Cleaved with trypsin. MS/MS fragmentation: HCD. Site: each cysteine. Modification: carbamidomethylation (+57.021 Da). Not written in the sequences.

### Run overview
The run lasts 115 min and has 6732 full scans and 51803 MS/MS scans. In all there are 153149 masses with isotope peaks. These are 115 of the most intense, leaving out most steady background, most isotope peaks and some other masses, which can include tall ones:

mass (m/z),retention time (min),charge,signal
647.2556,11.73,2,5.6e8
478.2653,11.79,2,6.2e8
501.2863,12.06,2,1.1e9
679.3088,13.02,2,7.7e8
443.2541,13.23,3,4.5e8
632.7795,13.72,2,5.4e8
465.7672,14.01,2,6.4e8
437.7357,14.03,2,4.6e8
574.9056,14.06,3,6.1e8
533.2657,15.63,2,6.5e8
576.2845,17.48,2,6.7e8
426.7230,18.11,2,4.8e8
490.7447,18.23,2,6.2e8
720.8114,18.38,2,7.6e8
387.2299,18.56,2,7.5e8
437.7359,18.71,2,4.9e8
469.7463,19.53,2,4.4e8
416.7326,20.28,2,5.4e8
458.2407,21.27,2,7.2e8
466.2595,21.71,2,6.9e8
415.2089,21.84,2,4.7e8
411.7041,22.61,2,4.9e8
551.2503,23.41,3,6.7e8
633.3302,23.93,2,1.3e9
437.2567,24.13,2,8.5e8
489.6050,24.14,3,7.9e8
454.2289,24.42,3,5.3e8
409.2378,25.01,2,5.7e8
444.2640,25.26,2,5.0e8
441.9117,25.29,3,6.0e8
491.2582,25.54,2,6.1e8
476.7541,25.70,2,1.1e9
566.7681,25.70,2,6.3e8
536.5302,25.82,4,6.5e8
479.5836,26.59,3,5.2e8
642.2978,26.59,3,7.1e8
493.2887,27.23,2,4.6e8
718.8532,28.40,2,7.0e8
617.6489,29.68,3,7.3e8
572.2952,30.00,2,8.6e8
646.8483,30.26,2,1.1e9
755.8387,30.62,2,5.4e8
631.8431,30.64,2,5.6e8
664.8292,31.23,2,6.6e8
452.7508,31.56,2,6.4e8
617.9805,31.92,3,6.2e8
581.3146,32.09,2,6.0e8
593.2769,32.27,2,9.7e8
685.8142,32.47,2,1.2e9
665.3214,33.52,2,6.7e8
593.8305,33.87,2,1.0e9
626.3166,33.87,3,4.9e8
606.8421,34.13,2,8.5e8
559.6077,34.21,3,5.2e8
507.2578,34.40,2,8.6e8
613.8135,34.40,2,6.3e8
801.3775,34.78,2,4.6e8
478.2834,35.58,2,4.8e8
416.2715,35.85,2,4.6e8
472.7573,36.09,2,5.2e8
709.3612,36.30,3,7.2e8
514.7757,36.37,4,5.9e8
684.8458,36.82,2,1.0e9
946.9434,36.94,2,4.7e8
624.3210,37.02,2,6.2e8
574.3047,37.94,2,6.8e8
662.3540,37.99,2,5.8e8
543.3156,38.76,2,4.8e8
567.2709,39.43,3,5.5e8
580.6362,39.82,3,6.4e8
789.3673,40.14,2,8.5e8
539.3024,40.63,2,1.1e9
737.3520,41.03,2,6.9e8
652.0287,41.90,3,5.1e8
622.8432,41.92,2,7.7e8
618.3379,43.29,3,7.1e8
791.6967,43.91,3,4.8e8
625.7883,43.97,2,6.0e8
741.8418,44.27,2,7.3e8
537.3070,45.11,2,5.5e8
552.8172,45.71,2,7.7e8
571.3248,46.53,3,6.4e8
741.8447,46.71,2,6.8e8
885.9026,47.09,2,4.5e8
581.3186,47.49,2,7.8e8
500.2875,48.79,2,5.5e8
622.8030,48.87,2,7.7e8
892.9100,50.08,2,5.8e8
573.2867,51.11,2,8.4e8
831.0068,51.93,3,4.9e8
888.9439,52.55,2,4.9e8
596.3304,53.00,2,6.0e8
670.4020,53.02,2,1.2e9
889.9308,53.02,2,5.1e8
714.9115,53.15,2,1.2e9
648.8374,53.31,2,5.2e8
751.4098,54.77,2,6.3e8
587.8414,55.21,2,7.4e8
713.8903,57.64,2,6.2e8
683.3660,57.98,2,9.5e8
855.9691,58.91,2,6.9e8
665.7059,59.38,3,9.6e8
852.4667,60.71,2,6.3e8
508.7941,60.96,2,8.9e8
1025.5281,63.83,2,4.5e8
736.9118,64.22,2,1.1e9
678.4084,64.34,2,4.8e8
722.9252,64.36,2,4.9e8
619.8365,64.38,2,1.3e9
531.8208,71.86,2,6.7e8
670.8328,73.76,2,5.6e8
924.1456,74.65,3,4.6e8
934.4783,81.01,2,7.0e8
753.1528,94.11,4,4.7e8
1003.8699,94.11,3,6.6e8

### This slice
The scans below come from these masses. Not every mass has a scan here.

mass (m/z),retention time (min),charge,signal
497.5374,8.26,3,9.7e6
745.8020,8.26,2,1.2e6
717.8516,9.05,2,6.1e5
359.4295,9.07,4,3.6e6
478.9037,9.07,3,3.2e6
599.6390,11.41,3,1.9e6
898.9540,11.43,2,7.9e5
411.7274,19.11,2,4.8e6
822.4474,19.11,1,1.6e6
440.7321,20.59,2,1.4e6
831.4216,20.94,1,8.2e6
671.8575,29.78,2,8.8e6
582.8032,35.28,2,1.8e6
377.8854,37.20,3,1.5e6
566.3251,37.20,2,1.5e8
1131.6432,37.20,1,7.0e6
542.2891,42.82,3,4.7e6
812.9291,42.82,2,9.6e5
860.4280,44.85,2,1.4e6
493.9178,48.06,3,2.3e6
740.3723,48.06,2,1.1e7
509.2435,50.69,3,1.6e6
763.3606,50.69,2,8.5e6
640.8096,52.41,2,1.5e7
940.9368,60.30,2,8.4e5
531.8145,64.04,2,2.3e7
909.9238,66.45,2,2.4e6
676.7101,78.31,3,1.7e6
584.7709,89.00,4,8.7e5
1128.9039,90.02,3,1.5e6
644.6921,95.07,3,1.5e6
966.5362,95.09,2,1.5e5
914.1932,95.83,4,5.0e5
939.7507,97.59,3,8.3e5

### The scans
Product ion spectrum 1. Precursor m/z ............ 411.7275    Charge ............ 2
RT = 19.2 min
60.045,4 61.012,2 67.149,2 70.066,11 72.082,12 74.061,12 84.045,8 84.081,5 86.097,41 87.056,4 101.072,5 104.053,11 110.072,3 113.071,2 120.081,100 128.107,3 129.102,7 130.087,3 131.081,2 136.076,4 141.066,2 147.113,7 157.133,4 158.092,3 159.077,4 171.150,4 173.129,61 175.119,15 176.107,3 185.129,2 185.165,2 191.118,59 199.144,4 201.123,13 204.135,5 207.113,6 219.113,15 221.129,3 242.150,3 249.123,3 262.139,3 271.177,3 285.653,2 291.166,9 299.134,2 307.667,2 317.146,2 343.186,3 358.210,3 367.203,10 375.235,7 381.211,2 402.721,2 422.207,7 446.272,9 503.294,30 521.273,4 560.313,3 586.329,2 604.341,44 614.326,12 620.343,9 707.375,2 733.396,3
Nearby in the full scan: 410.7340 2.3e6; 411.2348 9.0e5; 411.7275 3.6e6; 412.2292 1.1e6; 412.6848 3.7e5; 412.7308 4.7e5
Likeliest peptide: AFTGASIR 99%
Identified fragments: 60.045 is immonium S; 74.061 is immonium T; 86.097 is immonium L/I; 120.081 is immonium F; 131.081 is TG-CO internal; 141.066 is TG-H2O internal; 158.092 is y1-NH3; 159.077 is TG internal; 173.129 is SI-CO internal; 175.119 is y1; 191.118 is a2; 201.123 is SI internal; 219.113 is b2; 221.129 is FT-CO internal; 249.123 is FT internal; 271.177 is y2-NH3; 317.146 is TGAS internal; 358.210 is y3-NH3; 367.203 is y7-H2O(2+); 375.235 is y3; 402.721 is p-H2O(2+); 446.272 is y4; 503.294 is y5; 586.329 is y6-H2O; 604.341 is y6; 733.396 is y7-H2O

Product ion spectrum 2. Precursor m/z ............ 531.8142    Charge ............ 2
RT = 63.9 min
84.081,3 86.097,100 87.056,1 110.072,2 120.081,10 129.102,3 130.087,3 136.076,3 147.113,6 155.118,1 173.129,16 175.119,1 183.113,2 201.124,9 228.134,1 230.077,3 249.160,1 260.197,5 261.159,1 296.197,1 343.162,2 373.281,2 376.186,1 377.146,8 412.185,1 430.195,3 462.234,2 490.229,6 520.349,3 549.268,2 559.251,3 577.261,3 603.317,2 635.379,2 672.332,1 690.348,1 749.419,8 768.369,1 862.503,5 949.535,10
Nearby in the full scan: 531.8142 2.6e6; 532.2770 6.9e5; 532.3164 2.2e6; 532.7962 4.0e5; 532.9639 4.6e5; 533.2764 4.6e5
Likeliest peptide: ISINDFIIK 99%
Identified fragments: 84.081 is immonium K-NH3; 86.097 is immonium L/I; 87.056 is immonium N; 120.081 is immonium F; 129.102 is y1-H2O; 130.087 is y1-NH3; 147.113 is y1; 173.129 is a2; 183.113 is b2-H2O; 201.124 is b2; 228.134 is IN internal; 230.077 is ND internal; 260.197 is y2; 261.159 is FI internal; 296.197 is b3-H2O; 343.162 is IND internal; 373.281 is y3; 376.186 is DFI internal; 377.146 is NDF internal; 430.195 is SIND internal; 490.229 is INDF internal; 520.349 is y4; 635.379 is y5; 672.332 is b6-H2O; 690.348 is b6; 749.419 is y6; 862.503 is y7; 949.535 is y8

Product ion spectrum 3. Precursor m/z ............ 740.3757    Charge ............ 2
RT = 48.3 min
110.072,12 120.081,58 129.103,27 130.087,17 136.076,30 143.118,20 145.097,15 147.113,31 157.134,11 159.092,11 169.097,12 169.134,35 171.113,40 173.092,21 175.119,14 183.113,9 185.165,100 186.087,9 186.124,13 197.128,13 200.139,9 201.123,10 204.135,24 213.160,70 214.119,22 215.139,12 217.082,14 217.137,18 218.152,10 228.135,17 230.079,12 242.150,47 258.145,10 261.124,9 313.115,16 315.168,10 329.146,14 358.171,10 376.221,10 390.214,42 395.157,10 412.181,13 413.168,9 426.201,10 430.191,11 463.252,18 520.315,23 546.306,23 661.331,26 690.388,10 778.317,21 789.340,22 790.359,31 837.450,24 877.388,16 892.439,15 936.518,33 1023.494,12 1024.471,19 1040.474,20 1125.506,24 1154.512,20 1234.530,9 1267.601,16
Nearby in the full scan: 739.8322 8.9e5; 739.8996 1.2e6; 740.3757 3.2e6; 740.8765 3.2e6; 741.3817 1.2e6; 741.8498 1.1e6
Likeliest peptide: VILNSYEN[Deamidated]GVWGK 99%
Identified fragments: 129.103 is y1-H2O; 130.087 is y1-NH3; 136.076 is immonium Y; 147.113 is y1; 159.092 is immonium W; 185.165 is a2; 186.124 is y2-H2O; 204.135 is y2; 213.160 is b2; 315.168 is LNS internal; 390.214 is y3; 546.306 is y5; 661.331 is y6; 690.388 is b6; 1040.474 is y9; 1154.512 is y10; 1267.601 is y11

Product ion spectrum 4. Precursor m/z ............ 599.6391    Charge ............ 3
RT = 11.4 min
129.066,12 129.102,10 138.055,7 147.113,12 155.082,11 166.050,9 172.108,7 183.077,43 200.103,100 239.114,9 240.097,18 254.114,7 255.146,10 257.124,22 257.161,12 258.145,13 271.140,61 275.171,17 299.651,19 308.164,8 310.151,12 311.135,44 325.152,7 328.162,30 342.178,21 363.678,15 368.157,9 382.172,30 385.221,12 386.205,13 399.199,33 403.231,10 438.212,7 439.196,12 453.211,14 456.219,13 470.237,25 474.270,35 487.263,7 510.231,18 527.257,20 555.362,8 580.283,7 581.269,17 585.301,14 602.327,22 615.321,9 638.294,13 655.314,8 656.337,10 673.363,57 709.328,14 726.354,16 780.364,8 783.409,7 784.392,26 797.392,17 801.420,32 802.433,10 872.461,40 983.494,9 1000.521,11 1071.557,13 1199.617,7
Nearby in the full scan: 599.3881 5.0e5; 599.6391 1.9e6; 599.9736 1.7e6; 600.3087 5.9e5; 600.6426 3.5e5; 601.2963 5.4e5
Likeliest peptide: AQAAQQQAQAQAQAQQK 99%
Identified fragments: 129.102 is y1-H2O; 147.113 is y1; 172.108 is a2; 183.077 is b2-NH3; 200.103 is b2; 254.114 is b3-NH3; 257.124 is QQ internal; 257.161 is y2-H2O; 258.145 is y2-NH3; 271.140 is b3; 275.171 is y2; 325.152 is b4-NH3; 328.162 is AQQ internal; 342.178 is b4; 385.221 is y3-H2O; 386.205 is y3-NH3; 399.199 is QAAQ internal; 403.231 is y3; 453.211 is b5-NH3; 456.219 is AQQQ internal; 470.237 is b5; 474.270 is y4; 580.283 is b6-H2O; 581.269 is b6-NH3; 585.301 is y5-NH3; 602.327 is y5; 656.337 is y6-NH3; 673.363 is y6; 709.328 is b7-NH3; 726.354 is b7; 780.364 is b8-NH3; 784.392 is y7-NH3; 797.392 is b8; 801.420 is y7; 872.461 is y8; 983.494 is y9-NH3; 1000.521 is y9; 1071.557 is y10; 1199.617 is y11

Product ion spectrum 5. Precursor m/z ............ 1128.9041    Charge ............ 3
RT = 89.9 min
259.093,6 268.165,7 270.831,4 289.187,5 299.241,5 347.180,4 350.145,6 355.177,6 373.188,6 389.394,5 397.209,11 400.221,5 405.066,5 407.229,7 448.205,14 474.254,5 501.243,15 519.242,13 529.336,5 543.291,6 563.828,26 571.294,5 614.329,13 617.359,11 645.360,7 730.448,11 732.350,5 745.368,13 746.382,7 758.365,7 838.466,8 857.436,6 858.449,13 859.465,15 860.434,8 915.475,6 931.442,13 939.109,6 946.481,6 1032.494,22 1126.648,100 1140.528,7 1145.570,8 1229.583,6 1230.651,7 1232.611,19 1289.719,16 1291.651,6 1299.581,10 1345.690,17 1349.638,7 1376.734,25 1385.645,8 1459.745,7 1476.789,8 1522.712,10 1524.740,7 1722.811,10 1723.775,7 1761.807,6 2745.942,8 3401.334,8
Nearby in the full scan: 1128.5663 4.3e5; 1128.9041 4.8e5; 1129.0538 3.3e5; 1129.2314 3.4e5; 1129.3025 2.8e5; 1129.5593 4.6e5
Likeliest peptide: AGGPAFLMLGGEGPESSYWVSYPGLEITNLAAK as its M+2 isotope 90%
Identified fragments: 268.165 is PGL internal; 289.187 is y3; 355.177 is WVS-H2O internal; 373.188 is WVS internal; 397.209 is PGLE internal; 400.221 is TNLA internal; 501.243 is b6; 563.828 is y11(2+); 614.329 is b7; 617.359 is y6; 645.360 is y12(2+); 730.448 is y7; 745.368 is b8; 858.449 is b9; 915.475 is b10; 1126.648 is y11; 1289.719 is y12; 1376.734 is y13

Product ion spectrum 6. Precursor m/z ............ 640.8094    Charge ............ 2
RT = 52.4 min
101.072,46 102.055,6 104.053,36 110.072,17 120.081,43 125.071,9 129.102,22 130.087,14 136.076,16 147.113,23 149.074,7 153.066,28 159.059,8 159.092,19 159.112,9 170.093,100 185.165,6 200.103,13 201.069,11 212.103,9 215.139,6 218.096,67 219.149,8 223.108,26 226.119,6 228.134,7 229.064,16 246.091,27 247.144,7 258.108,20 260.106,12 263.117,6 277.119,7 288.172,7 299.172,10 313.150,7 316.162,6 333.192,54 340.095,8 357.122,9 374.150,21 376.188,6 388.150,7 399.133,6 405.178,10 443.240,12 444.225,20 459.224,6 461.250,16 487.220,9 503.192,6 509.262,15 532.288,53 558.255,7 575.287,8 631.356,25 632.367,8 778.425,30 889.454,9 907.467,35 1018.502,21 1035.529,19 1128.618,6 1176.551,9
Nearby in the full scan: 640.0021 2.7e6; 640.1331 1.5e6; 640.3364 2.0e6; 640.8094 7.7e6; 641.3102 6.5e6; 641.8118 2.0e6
Likeliest peptide: NMQEFVAQWK 99%
Identified fragments: 101.072 is immonium Q; 102.055 is immonium E; 104.053 is immonium M; 120.081 is immonium F; 129.102 is y1-H2O; 130.087 is y1-NH3; 147.113 is y1; 159.092 is immonium W; 200.103 is AQ internal; 218.096 is a2; 219.149 is FV-CO internal; 229.064 is b2-NH3; 246.091 is b2; 247.144 is FV internal; 258.108 is QE internal; 260.106 is MQ internal; 277.119 is EF internal; 299.172 is VAQ internal; 316.162 is y2-NH3; 333.192 is y2; 357.122 is b3-NH3; 374.150 is b3; 376.188 is EFV internal; 405.178 is QEF internal; 443.240 is y3-H2O; 444.225 is y3-NH3; 461.250 is y3; 503.192 is b4; 509.262 is y8-H2O(2+); 532.288 is y4; 631.356 is y5; 778.425 is y6; 889.454 is y7-H2O; 907.467 is y7; 1018.502 is y8-NH3; 1035.529 is y8

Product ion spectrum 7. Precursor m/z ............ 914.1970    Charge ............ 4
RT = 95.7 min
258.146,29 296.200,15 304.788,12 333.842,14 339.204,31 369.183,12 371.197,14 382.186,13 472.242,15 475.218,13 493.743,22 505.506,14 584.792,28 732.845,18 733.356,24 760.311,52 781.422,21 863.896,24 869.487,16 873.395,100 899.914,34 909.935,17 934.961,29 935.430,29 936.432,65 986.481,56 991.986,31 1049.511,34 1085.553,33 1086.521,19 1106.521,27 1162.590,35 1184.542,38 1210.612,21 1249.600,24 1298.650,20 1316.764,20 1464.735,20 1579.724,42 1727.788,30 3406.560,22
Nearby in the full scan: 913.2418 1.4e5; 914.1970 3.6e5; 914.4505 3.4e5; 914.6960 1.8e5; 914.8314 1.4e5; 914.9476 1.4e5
Likeliest peptide: DPGTSSTNILVTVGVDDIAAFDGSASSYMHQLQQK as its M+1 isotope 90%
Identified fragments: 258.146 is y2-NH3; 732.845 is y13(2+); 760.311 is b8; 781.422 is y6; 863.896 is y15(2+); 873.395 is b9; 986.481 is b10; 1085.553 is b11; 1106.521 is y20(2+); 1162.590 is y9; 1184.542 is y22(2+); 1249.600 is y10; 1579.724 is y14

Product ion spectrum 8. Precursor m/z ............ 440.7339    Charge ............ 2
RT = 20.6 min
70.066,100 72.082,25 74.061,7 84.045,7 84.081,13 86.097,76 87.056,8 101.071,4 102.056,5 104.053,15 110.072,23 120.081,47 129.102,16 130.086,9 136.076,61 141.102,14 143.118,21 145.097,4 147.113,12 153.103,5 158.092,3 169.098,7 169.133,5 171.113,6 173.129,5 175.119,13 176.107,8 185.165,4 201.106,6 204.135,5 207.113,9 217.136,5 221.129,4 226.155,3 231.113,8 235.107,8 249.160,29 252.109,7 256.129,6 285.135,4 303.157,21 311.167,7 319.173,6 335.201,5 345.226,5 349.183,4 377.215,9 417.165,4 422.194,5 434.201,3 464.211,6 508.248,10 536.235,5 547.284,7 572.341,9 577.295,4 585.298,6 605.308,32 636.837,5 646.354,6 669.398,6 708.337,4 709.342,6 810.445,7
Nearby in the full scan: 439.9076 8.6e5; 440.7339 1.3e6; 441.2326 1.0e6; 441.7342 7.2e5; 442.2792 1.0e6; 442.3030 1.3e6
Likeliest peptide: YAVLDSGR 70%; alternatively other 30%
Identified fragments: 72.082 is immonium V; 86.097 is immonium L/I; 136.076 is immonium Y; 158.092 is y1-NH3; 175.119 is y1; 207.113 is a2; 235.107 is b2; 319.173 is y3; 434.201 is y4; 547.284 is y5; 646.354 is y6
Looks chimeric with: GIMIDSSR, charge 2, m/z 439.73; its peaks: 171.113 is b2; 349.183 is y3; 464.211 is y4; 577.295 is y5; 708.337 is y6

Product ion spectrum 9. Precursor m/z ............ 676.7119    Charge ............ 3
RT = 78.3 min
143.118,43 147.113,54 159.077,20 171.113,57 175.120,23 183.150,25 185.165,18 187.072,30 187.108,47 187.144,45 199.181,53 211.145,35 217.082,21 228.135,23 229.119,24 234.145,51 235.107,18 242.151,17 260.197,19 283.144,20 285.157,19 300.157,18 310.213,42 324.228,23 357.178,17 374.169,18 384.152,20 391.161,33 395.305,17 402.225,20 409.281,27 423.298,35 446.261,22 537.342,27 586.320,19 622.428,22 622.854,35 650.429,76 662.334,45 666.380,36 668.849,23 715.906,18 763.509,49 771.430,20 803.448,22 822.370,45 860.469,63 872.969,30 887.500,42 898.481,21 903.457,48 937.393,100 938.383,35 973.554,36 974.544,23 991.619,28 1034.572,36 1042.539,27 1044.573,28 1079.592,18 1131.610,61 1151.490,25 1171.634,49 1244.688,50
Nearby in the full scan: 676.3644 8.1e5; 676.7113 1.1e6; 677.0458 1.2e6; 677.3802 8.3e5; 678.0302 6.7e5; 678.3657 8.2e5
Likeliest peptide: IGLGEQSVLSALGHAFTLSK 99%
Identified fragments: 143.118 is a2; 147.113 is y1; 171.113 is b2; 228.135 is GLG internal; 234.145 is y2; 242.151 is ALG internal; 300.157 is LGE internal; 357.178 is GLGE internal; 402.225 is y7(2+); 622.854 is y12(2+); 666.380 is y6; 715.906 is y14(2+); 771.430 is y15-NH3(2+); 803.448 is y7; 860.469 is y8; 872.969 is y17(2+); 973.554 is y9; 1044.573 is y10; 1131.610 is y11; 1244.688 is y12

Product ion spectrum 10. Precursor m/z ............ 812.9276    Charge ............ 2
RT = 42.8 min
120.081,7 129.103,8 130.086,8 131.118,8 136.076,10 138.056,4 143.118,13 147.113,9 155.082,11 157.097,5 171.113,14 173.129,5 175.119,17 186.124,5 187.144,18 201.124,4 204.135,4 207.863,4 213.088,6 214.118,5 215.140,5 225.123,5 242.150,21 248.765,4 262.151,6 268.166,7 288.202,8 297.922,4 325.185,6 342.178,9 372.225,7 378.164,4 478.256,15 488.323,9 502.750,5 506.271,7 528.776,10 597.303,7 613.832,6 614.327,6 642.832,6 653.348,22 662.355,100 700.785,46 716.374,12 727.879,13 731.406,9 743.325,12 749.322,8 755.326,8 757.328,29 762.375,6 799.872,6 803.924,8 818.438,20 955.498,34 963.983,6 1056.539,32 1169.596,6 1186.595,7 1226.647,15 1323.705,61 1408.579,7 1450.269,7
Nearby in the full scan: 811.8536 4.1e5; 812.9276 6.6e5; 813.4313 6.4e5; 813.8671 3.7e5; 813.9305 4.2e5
Likeliest peptide: GLMPGLTHSNELISR 99%
Identified fragments: 143.118 is a2; 155.082 is PG internal; 171.113 is b2; 173.129 is IS-CO internal; 175.119 is y1; 187.144 is LT-CO internal; 201.124 is IS internal; 215.140 is LT internal; 262.151 is y2; 268.166 is PGL internal; 478.256 is y8(2+); 488.323 is y4; 506.271 is PGLTH internal; 528.776 is y9(2+); 613.832 is y11(2+); 653.348 is y12-H2O(2+); 662.355 is y12(2+); 727.879 is y13(2+); 731.406 is y6; 803.924 is p-H2O(2+); 818.438 is y7; 955.498 is y8; 1056.539 is y9; 1226.647 is y11; 1323.705 is y12

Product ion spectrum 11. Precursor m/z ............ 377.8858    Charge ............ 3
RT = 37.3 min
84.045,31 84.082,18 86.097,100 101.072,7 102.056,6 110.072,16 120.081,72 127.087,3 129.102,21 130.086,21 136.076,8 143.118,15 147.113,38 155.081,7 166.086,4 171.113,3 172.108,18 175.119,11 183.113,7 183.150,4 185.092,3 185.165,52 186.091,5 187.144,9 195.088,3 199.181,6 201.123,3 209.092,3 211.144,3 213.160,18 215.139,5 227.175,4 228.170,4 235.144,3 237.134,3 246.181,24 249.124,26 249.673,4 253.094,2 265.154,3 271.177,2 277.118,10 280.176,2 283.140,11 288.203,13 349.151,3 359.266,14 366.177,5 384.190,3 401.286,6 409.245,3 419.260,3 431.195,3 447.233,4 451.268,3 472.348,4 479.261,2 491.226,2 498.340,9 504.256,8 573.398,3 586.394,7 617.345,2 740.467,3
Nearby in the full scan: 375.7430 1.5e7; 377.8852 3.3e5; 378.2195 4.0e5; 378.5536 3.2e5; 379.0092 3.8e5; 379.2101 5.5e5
Likeliest peptide: FEPGQTLIVK 99%
Identified fragments: 84.045 is immonium E-H2O; 84.082 is immonium K-NH3; 86.097 is immonium L/I; 101.072 is immonium Q; 102.056 is immonium E; 120.081 is immonium F; 127.087 is PG-CO internal; 129.102 is y1-H2O; 130.086 is y1-NH3; 147.113 is y1; 155.081 is PG internal; 185.165 is IV-CO internal; 187.144 is TL-CO internal; 199.181 is LI-CO internal; 213.160 is IV internal; 215.139 is TL internal; 227.175 is LI internal; 228.170 is y2-H2O; 246.181 is y2; 249.124 is a2; 277.118 is b2; 283.140 is PGQ internal; 359.266 is y3; 384.190 is PGQT internal; 419.260 is y8-H2O(2+); 431.195 is b4; 472.348 is y4; 573.398 is y5; 740.467 is y7-H2O

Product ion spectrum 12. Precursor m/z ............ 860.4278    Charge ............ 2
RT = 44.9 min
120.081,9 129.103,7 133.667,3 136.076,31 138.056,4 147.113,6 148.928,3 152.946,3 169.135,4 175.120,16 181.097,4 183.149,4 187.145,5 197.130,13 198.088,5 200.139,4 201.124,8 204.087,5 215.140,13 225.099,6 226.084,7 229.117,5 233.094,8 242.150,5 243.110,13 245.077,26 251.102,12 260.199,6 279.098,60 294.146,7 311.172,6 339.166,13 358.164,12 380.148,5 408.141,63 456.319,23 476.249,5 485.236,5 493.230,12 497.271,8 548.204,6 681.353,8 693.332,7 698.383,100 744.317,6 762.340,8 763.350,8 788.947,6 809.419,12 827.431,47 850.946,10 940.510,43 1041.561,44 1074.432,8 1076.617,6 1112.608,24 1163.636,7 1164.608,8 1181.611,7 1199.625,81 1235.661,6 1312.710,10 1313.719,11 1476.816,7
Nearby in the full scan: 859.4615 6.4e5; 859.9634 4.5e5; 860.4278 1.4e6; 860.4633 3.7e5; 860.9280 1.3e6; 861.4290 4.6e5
Likeliest peptide: YDEISATIEPSPIER 99%
Identified fragments: 136.076 is immonium Y; 175.120 is y1; 187.145 is TI-CO internal; 197.130 is TI-H2O internal; 201.124 is IS internal; 215.140 is TI internal; 245.077 is DE internal; 251.102 is a2; 279.098 is b2; 358.164 is DEI internal; 380.148 is a3; 408.141 is b3; 497.271 is y4-NH3; 681.353 is y6-NH3; 698.383 is y6; 762.340 is b7-H2O; 809.419 is y7-H2O; 827.431 is y7; 940.510 is y8; 1041.561 is y9; 1112.608 is y10; 1181.611 is y11-H2O; 1199.625 is y11; 1312.710 is y12; 1313.719 is y12 iso1

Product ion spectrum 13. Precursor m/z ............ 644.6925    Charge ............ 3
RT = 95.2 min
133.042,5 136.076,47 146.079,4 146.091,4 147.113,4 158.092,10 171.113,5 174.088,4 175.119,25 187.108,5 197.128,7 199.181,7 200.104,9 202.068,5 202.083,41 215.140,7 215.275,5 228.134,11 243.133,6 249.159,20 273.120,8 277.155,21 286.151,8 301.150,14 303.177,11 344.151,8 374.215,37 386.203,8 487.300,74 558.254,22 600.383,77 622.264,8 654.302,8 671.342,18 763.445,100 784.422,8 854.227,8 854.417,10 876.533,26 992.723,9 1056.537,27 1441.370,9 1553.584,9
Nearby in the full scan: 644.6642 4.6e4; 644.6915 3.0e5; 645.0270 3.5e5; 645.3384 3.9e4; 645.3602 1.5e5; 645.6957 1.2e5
Likeliest peptide: SNVQEILSNALYLIAQR 99%
Identified fragments: 136.076 is immonium Y; 158.092 is y1-NH3; 174.088 is a2; 175.119 is y1; 200.104 is AQ internal; 202.083 is b2; 215.140 is EI-CO internal; 228.134 is VQ internal; 243.133 is EI internal; 249.159 is LY-CO internal; 273.120 is SNA internal; 277.155 is LY internal; 286.151 is y2-NH3; 301.150 is b3; 303.177 is y2; 374.215 is y3; 386.203 is LSNA internal; 487.300 is y4; 558.254 is b5; 600.383 is y5; 654.302 is b6-NH3; 671.342 is b6; 763.445 is y6; 784.422 is b7; 854.417 is b8-NH3; 876.533 is y7; 1056.537 is b10

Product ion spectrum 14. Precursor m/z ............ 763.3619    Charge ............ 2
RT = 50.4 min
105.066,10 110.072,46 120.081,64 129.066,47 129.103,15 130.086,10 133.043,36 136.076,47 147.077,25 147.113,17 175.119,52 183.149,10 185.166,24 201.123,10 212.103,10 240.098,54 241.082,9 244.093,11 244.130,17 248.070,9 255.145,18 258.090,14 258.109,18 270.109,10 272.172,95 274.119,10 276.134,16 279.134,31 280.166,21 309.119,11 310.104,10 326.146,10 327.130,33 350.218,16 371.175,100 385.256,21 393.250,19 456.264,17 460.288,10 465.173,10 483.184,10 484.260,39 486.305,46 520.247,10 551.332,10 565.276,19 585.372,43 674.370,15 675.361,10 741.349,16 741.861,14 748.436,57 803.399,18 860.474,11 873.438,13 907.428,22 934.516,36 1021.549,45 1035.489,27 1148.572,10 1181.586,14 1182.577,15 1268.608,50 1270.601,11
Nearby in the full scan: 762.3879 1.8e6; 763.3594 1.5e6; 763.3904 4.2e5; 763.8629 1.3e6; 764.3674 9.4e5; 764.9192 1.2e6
Likeliest peptide: EQSCSWYVTIPR 99%
Identified fragments: 133.043 is immonium C(cam); 136.076 is immonium Y; 175.119 is y1; 201.123 is VT internal; 240.098 is b2-H2O; 241.082 is b2-NH3; 248.070 is SC internal; 255.145 is y2-NH3; 258.109 is b2; 272.172 is y2; 274.119 is SW internal; 327.130 is b3-H2O; 385.256 is y3; 486.305 is y4; 585.372 is y5; 748.436 is y6; 934.516 is y7; 1021.549 is y8; 1181.586 is y9; 1268.608 is y10
Looks chimeric with: SGFSLQDQVGFADR, charge 2, m/z 763.86; its peaks: 565.276 is y5; 907.428 is y8; 1035.489 is y9; 1148.572 is y10

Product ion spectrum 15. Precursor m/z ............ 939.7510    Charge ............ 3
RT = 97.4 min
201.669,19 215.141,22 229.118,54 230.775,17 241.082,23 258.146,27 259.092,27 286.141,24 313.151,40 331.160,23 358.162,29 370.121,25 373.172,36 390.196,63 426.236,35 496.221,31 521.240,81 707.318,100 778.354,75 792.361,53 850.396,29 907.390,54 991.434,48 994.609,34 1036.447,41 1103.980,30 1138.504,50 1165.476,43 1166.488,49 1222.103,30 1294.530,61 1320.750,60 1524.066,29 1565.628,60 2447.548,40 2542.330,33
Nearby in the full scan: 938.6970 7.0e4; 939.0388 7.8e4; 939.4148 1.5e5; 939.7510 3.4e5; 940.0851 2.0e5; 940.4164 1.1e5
Likeliest peptide: LDESEAFQAFLGDVEEEEAWMNEK as its M+1 isotope 99%
Identified fragments: 229.118 is b2; 241.082 is EE-H2O internal; 258.146 is y2-H2O; 259.092 is EE internal; 286.141 is LGD internal; 358.162 is b3; 373.172 is y3-NH3; 390.196 is y3; 521.240 is y4; 707.318 is y5; 778.354 is y6; 907.390 is y7; 991.434 is b9; 1036.447 is y8; 1138.504 is b10; 1165.476 is y9; 1166.488 is y9 iso1; 1294.530 is y10; 1565.628 is y13

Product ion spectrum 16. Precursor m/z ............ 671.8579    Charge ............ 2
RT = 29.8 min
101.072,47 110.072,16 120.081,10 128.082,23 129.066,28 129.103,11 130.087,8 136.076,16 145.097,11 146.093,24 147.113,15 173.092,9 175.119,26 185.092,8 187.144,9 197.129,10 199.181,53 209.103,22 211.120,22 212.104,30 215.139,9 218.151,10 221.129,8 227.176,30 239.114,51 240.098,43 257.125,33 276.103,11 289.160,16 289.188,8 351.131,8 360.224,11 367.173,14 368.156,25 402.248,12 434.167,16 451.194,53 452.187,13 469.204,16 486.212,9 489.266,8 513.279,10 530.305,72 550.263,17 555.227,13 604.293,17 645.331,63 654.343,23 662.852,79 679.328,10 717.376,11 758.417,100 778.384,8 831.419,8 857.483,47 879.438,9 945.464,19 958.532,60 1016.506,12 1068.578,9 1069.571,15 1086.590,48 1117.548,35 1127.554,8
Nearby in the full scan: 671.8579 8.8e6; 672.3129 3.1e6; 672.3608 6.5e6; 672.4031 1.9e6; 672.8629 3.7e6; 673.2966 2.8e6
Likeliest peptide: QQQTVIDQLNR 99%
Identified fragments: 101.072 is a1; 175.119 is y1; 239.114 is b2-H2O; 240.098 is b2-NH3; 257.125 is b2; 289.160 is y2; 367.173 is b3-H2O; 368.156 is b3-NH3; 402.248 is y3; 469.204 is b4-NH3; 513.279 is y4-NH3; 530.305 is y4; 645.331 is y5; 662.852 is p-H2O(2+); 758.417 is y6; 857.483 is y7; 958.532 is y8; 1068.578 is y9-H2O; 1069.571 is y9-NH3; 1086.590 is y9

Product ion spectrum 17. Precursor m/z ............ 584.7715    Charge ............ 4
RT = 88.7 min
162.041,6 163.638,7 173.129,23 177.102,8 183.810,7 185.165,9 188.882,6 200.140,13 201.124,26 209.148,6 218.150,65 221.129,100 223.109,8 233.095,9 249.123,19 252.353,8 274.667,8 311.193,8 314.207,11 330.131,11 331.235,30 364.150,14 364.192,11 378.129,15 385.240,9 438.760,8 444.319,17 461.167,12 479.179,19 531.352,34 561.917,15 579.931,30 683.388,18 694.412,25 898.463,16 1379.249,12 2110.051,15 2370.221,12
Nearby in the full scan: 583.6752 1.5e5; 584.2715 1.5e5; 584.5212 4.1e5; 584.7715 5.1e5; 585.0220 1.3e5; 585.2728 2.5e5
Likeliest peptide: no reliable match

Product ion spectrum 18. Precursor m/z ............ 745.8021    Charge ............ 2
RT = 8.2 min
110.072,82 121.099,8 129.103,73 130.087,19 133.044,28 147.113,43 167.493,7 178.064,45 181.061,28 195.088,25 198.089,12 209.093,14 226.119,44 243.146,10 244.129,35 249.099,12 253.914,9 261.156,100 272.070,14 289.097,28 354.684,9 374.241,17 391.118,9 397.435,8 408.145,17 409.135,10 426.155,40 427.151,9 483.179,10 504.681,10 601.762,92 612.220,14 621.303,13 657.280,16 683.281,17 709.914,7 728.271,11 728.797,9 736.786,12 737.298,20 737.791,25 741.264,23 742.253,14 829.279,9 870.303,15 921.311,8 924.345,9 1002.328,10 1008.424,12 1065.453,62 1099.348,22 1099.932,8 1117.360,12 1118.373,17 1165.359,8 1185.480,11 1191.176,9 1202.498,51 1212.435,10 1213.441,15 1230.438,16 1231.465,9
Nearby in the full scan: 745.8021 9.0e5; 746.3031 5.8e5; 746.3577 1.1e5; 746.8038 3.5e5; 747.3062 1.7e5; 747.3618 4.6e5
Likeliest peptide: CQHGEEECSINK 99%
Identified fragments: 110.072 is immonium H; 129.103 is y1-H2O; 130.087 is y1-NH3; 133.044 is a1; 147.113 is y1; 195.088 is HG internal; 243.146 is y2-H2O; 244.129 is y2-NH3; 261.156 is y2; 272.070 is b2-NH3; 289.097 is b2; 374.241 is y3; 408.145 is b3-H2O; 409.135 is b3-NH3; 426.155 is b3; 483.179 is b4; 601.762 is y10(2+); 612.220 is b5; 621.303 is y5; 657.280 is y11-NH3(2+); 737.298 is p-NH3(2+); 741.264 is b6; 870.303 is b7; 1008.424 is y8; 1065.453 is y9; 1099.348 is b9-H2O; 1117.360 is b9; 1118.373 is b9 iso1; 1185.480 is y10-NH3; 1212.435 is b10-H2O; 1213.441 is b10-H2O iso1

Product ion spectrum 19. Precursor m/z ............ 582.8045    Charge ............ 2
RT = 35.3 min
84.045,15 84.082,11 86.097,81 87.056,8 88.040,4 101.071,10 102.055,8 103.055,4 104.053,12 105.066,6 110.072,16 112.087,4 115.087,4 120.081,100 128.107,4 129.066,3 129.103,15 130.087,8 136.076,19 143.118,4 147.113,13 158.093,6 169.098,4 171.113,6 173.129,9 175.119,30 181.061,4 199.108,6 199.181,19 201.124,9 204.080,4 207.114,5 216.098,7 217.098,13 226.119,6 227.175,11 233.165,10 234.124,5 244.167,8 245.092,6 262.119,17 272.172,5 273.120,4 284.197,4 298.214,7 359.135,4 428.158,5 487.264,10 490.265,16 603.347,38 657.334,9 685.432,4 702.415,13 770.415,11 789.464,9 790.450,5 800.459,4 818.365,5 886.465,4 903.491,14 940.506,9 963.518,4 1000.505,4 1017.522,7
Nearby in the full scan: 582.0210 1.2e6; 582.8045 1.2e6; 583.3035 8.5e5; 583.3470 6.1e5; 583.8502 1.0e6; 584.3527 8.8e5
Likeliest peptide: FNNSVISIDR 99%
Identified fragments: 86.097 is immonium L/I; 87.056 is immonium N; 88.040 is immonium D; 112.087 is immonium R-NH3; 120.081 is immonium F; 158.093 is y1-NH3; 173.129 is IS-CO internal; 175.119 is y1; 201.124 is IS internal; 234.124 is a2; 245.092 is b2-NH3; 262.119 is b2; 273.120 is y2-NH3; 359.135 is b3-NH3; 490.265 is y4; 603.347 is y5; 657.334 is b6-H2O; 702.415 is y6; 886.465 is y8-NH3; 903.491 is y8; 1000.505 is y9-NH3

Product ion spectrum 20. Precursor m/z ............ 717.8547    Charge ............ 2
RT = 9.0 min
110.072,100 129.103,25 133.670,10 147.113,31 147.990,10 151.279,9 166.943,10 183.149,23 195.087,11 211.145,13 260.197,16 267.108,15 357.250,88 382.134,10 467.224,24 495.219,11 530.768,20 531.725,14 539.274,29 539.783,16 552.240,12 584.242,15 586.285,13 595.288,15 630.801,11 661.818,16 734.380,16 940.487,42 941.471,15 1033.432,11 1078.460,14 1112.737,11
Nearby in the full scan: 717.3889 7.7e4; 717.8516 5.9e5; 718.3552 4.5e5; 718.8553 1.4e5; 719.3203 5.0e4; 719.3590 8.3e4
Likeliest peptide: IDEHGTNSSHPLK 99%
Identified fragments: 110.072 is immonium H; 129.103 is y1-H2O; 147.113 is y1; 183.149 is PL-CO internal; 195.087 is HG internal; 211.145 is PL internal; 260.197 is y2; 267.108 is EH internal; 357.250 is y3; 382.134 is DEH internal; 467.224 is a4; 495.219 is b4; 530.768 is y10-NH3(2+); 539.274 is y10(2+); 552.240 is b5; 595.288 is y11-NH3(2+); 940.487 is y9; 1078.460 is b10

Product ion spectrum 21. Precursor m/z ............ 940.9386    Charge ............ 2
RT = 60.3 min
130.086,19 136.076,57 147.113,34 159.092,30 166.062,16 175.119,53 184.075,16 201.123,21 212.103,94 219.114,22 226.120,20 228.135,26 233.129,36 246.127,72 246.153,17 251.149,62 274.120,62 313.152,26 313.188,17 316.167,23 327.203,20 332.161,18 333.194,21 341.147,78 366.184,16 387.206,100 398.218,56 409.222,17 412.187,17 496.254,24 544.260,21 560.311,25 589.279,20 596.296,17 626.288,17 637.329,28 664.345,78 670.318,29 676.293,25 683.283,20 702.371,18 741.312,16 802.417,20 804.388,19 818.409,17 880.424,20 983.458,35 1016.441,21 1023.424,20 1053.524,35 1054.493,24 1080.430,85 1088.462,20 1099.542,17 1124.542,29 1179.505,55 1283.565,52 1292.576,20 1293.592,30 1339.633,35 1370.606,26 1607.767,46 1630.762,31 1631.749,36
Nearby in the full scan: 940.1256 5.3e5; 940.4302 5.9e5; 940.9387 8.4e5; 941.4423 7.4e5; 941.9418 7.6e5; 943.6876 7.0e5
Likeliest peptide: CLLMALVGGNDNSSNGMK 90%
Identified fragments: 130.086 is y1-NH3; 147.113 is y1; 246.127 is a2; 274.120 is b2; 316.167 is LMA internal; 327.203 is LVGG internal; 387.206 is b3; 589.279 is b5; 702.371 is b6; 804.388 is y16(2+); 1023.424 is y10; 1080.430 is y11; 1179.505 is y12; 1292.576 is y13; 1607.767 is y16

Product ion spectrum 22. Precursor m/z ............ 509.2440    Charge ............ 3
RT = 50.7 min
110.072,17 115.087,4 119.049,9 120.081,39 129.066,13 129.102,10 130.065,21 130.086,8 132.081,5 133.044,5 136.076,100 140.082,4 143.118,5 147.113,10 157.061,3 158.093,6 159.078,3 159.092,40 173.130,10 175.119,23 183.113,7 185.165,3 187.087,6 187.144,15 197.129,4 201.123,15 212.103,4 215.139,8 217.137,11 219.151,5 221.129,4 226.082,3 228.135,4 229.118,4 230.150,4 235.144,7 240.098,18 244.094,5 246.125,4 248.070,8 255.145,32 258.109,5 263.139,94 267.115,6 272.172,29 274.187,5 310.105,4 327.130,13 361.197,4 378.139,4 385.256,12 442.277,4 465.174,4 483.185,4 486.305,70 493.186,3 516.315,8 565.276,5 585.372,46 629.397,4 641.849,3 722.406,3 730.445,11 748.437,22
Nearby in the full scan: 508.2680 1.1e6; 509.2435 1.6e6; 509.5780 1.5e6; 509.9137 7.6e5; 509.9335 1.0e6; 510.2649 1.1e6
The same neutral mass as scan 14, in a different charge state and at about the same time. Recurring here: scan 14's b2, y1, y2, y3, y4, y5 and y6.
Likeliest peptide: EQSCSWYVTIPR 99%
Identified fragments: 133.044 is immonium C(cam); 136.076 is immonium Y; 158.093 is y1-NH3; 159.092 is immonium W; 173.130 is VT-CO internal; 175.119 is y1; 183.113 is VT-H2O internal; 187.144 is TI-CO internal; 197.129 is TI-H2O internal; 201.123 is VT internal; 215.139 is TI internal; 235.144 is y4-NH3(2+); 240.098 is b2-H2O; 248.070 is SC internal; 255.145 is y2-NH3; 258.109 is b2; 263.139 is YV internal; 272.172 is y2; 327.130 is b3-H2O; 385.256 is y3; 486.305 is y4; 585.372 is y5; 748.437 is y6

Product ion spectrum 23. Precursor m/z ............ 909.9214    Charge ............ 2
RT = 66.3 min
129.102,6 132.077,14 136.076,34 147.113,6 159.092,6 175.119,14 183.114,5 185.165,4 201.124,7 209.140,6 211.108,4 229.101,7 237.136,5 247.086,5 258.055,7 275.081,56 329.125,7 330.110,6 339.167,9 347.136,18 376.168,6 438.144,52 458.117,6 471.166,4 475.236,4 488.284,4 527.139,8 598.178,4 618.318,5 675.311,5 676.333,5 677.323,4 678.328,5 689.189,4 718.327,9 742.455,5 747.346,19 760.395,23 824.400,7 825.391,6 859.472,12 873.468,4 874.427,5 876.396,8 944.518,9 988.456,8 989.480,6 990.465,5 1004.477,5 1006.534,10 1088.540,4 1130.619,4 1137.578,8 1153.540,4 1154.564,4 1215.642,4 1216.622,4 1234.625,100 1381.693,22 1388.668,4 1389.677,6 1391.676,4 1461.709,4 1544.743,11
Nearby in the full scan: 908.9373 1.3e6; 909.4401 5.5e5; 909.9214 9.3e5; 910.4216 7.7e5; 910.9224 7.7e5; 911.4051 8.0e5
Likeliest peptide: NCYFPMFVSNAALER 99%
Identified fragments: 136.076 is immonium Y; 175.119 is y1; 229.101 is PM internal; 247.086 is a2; 258.055 is b2-NH3; 275.081 is b2; 376.168 is FPM internal; 438.144 is b3; 475.236 is PMFV internal; 488.284 is y4; 760.395 is y7; 859.472 is y8; 1006.534 is y9; 1137.578 is y10; 1216.622 is y11-H2O; 1234.625 is y11; 1381.693 is y12; 1544.743 is y13

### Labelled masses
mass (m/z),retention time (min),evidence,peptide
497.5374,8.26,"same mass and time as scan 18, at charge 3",CQHGEEECSINK
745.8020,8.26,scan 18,CQHGEEECSINK
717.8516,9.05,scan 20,IDEHGTNSSHPLK
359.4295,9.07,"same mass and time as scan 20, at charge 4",IDEHGTNSSHPLK
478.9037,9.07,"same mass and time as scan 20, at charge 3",IDEHGTNSSHPLK
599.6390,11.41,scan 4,AQAAQQQAQAQAQAQQK
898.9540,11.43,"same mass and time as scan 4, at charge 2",AQAAQQQAQAQAQAQQK
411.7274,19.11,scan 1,AFTGASIR
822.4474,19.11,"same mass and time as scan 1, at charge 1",AFTGASIR
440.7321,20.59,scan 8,YAVLDSGR (uncertain)
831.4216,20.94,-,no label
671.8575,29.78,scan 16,QQQTVIDQLNR
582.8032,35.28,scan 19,FNNSVISIDR
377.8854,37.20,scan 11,FEPGQTLIVK
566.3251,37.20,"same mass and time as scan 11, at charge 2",FEPGQTLIVK
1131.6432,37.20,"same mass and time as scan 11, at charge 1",FEPGQTLIVK
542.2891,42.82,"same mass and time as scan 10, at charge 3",GLMPGLTHSNELISR
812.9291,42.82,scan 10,GLMPGLTHSNELISR
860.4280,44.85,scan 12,YDEISATIEPSPIER
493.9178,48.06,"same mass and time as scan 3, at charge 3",VILNSYEN[Deamidated]GVWGK
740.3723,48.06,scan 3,VILNSYEN[Deamidated]GVWGK
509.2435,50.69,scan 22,EQSCSWYVTIPR
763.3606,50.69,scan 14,EQSCSWYVTIPR
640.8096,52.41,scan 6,NMQEFVAQWK
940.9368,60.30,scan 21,CLLMALVGGNDNSSNGMK
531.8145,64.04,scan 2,ISINDFIIK
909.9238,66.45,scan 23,NCYFPMFVSNAALER
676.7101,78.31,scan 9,IGLGEQSVLSALGHAFTLSK
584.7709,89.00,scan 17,no label
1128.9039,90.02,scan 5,AGGPAFLMLGGEGPESSYWVSYPGLEITNLAAK as its M+2 isotope
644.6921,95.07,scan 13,SNVQEILSNALYLIAQR
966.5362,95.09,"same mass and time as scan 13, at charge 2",SNVQEILSNALYLIAQR
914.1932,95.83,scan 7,DPGTSSTNILVTVGVDDIAAFDGSASSYMHQLQQK as its M+1 isotope
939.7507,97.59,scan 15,LDESEAFQAFLGDVEEEEAWMNEK as its M+1 isotope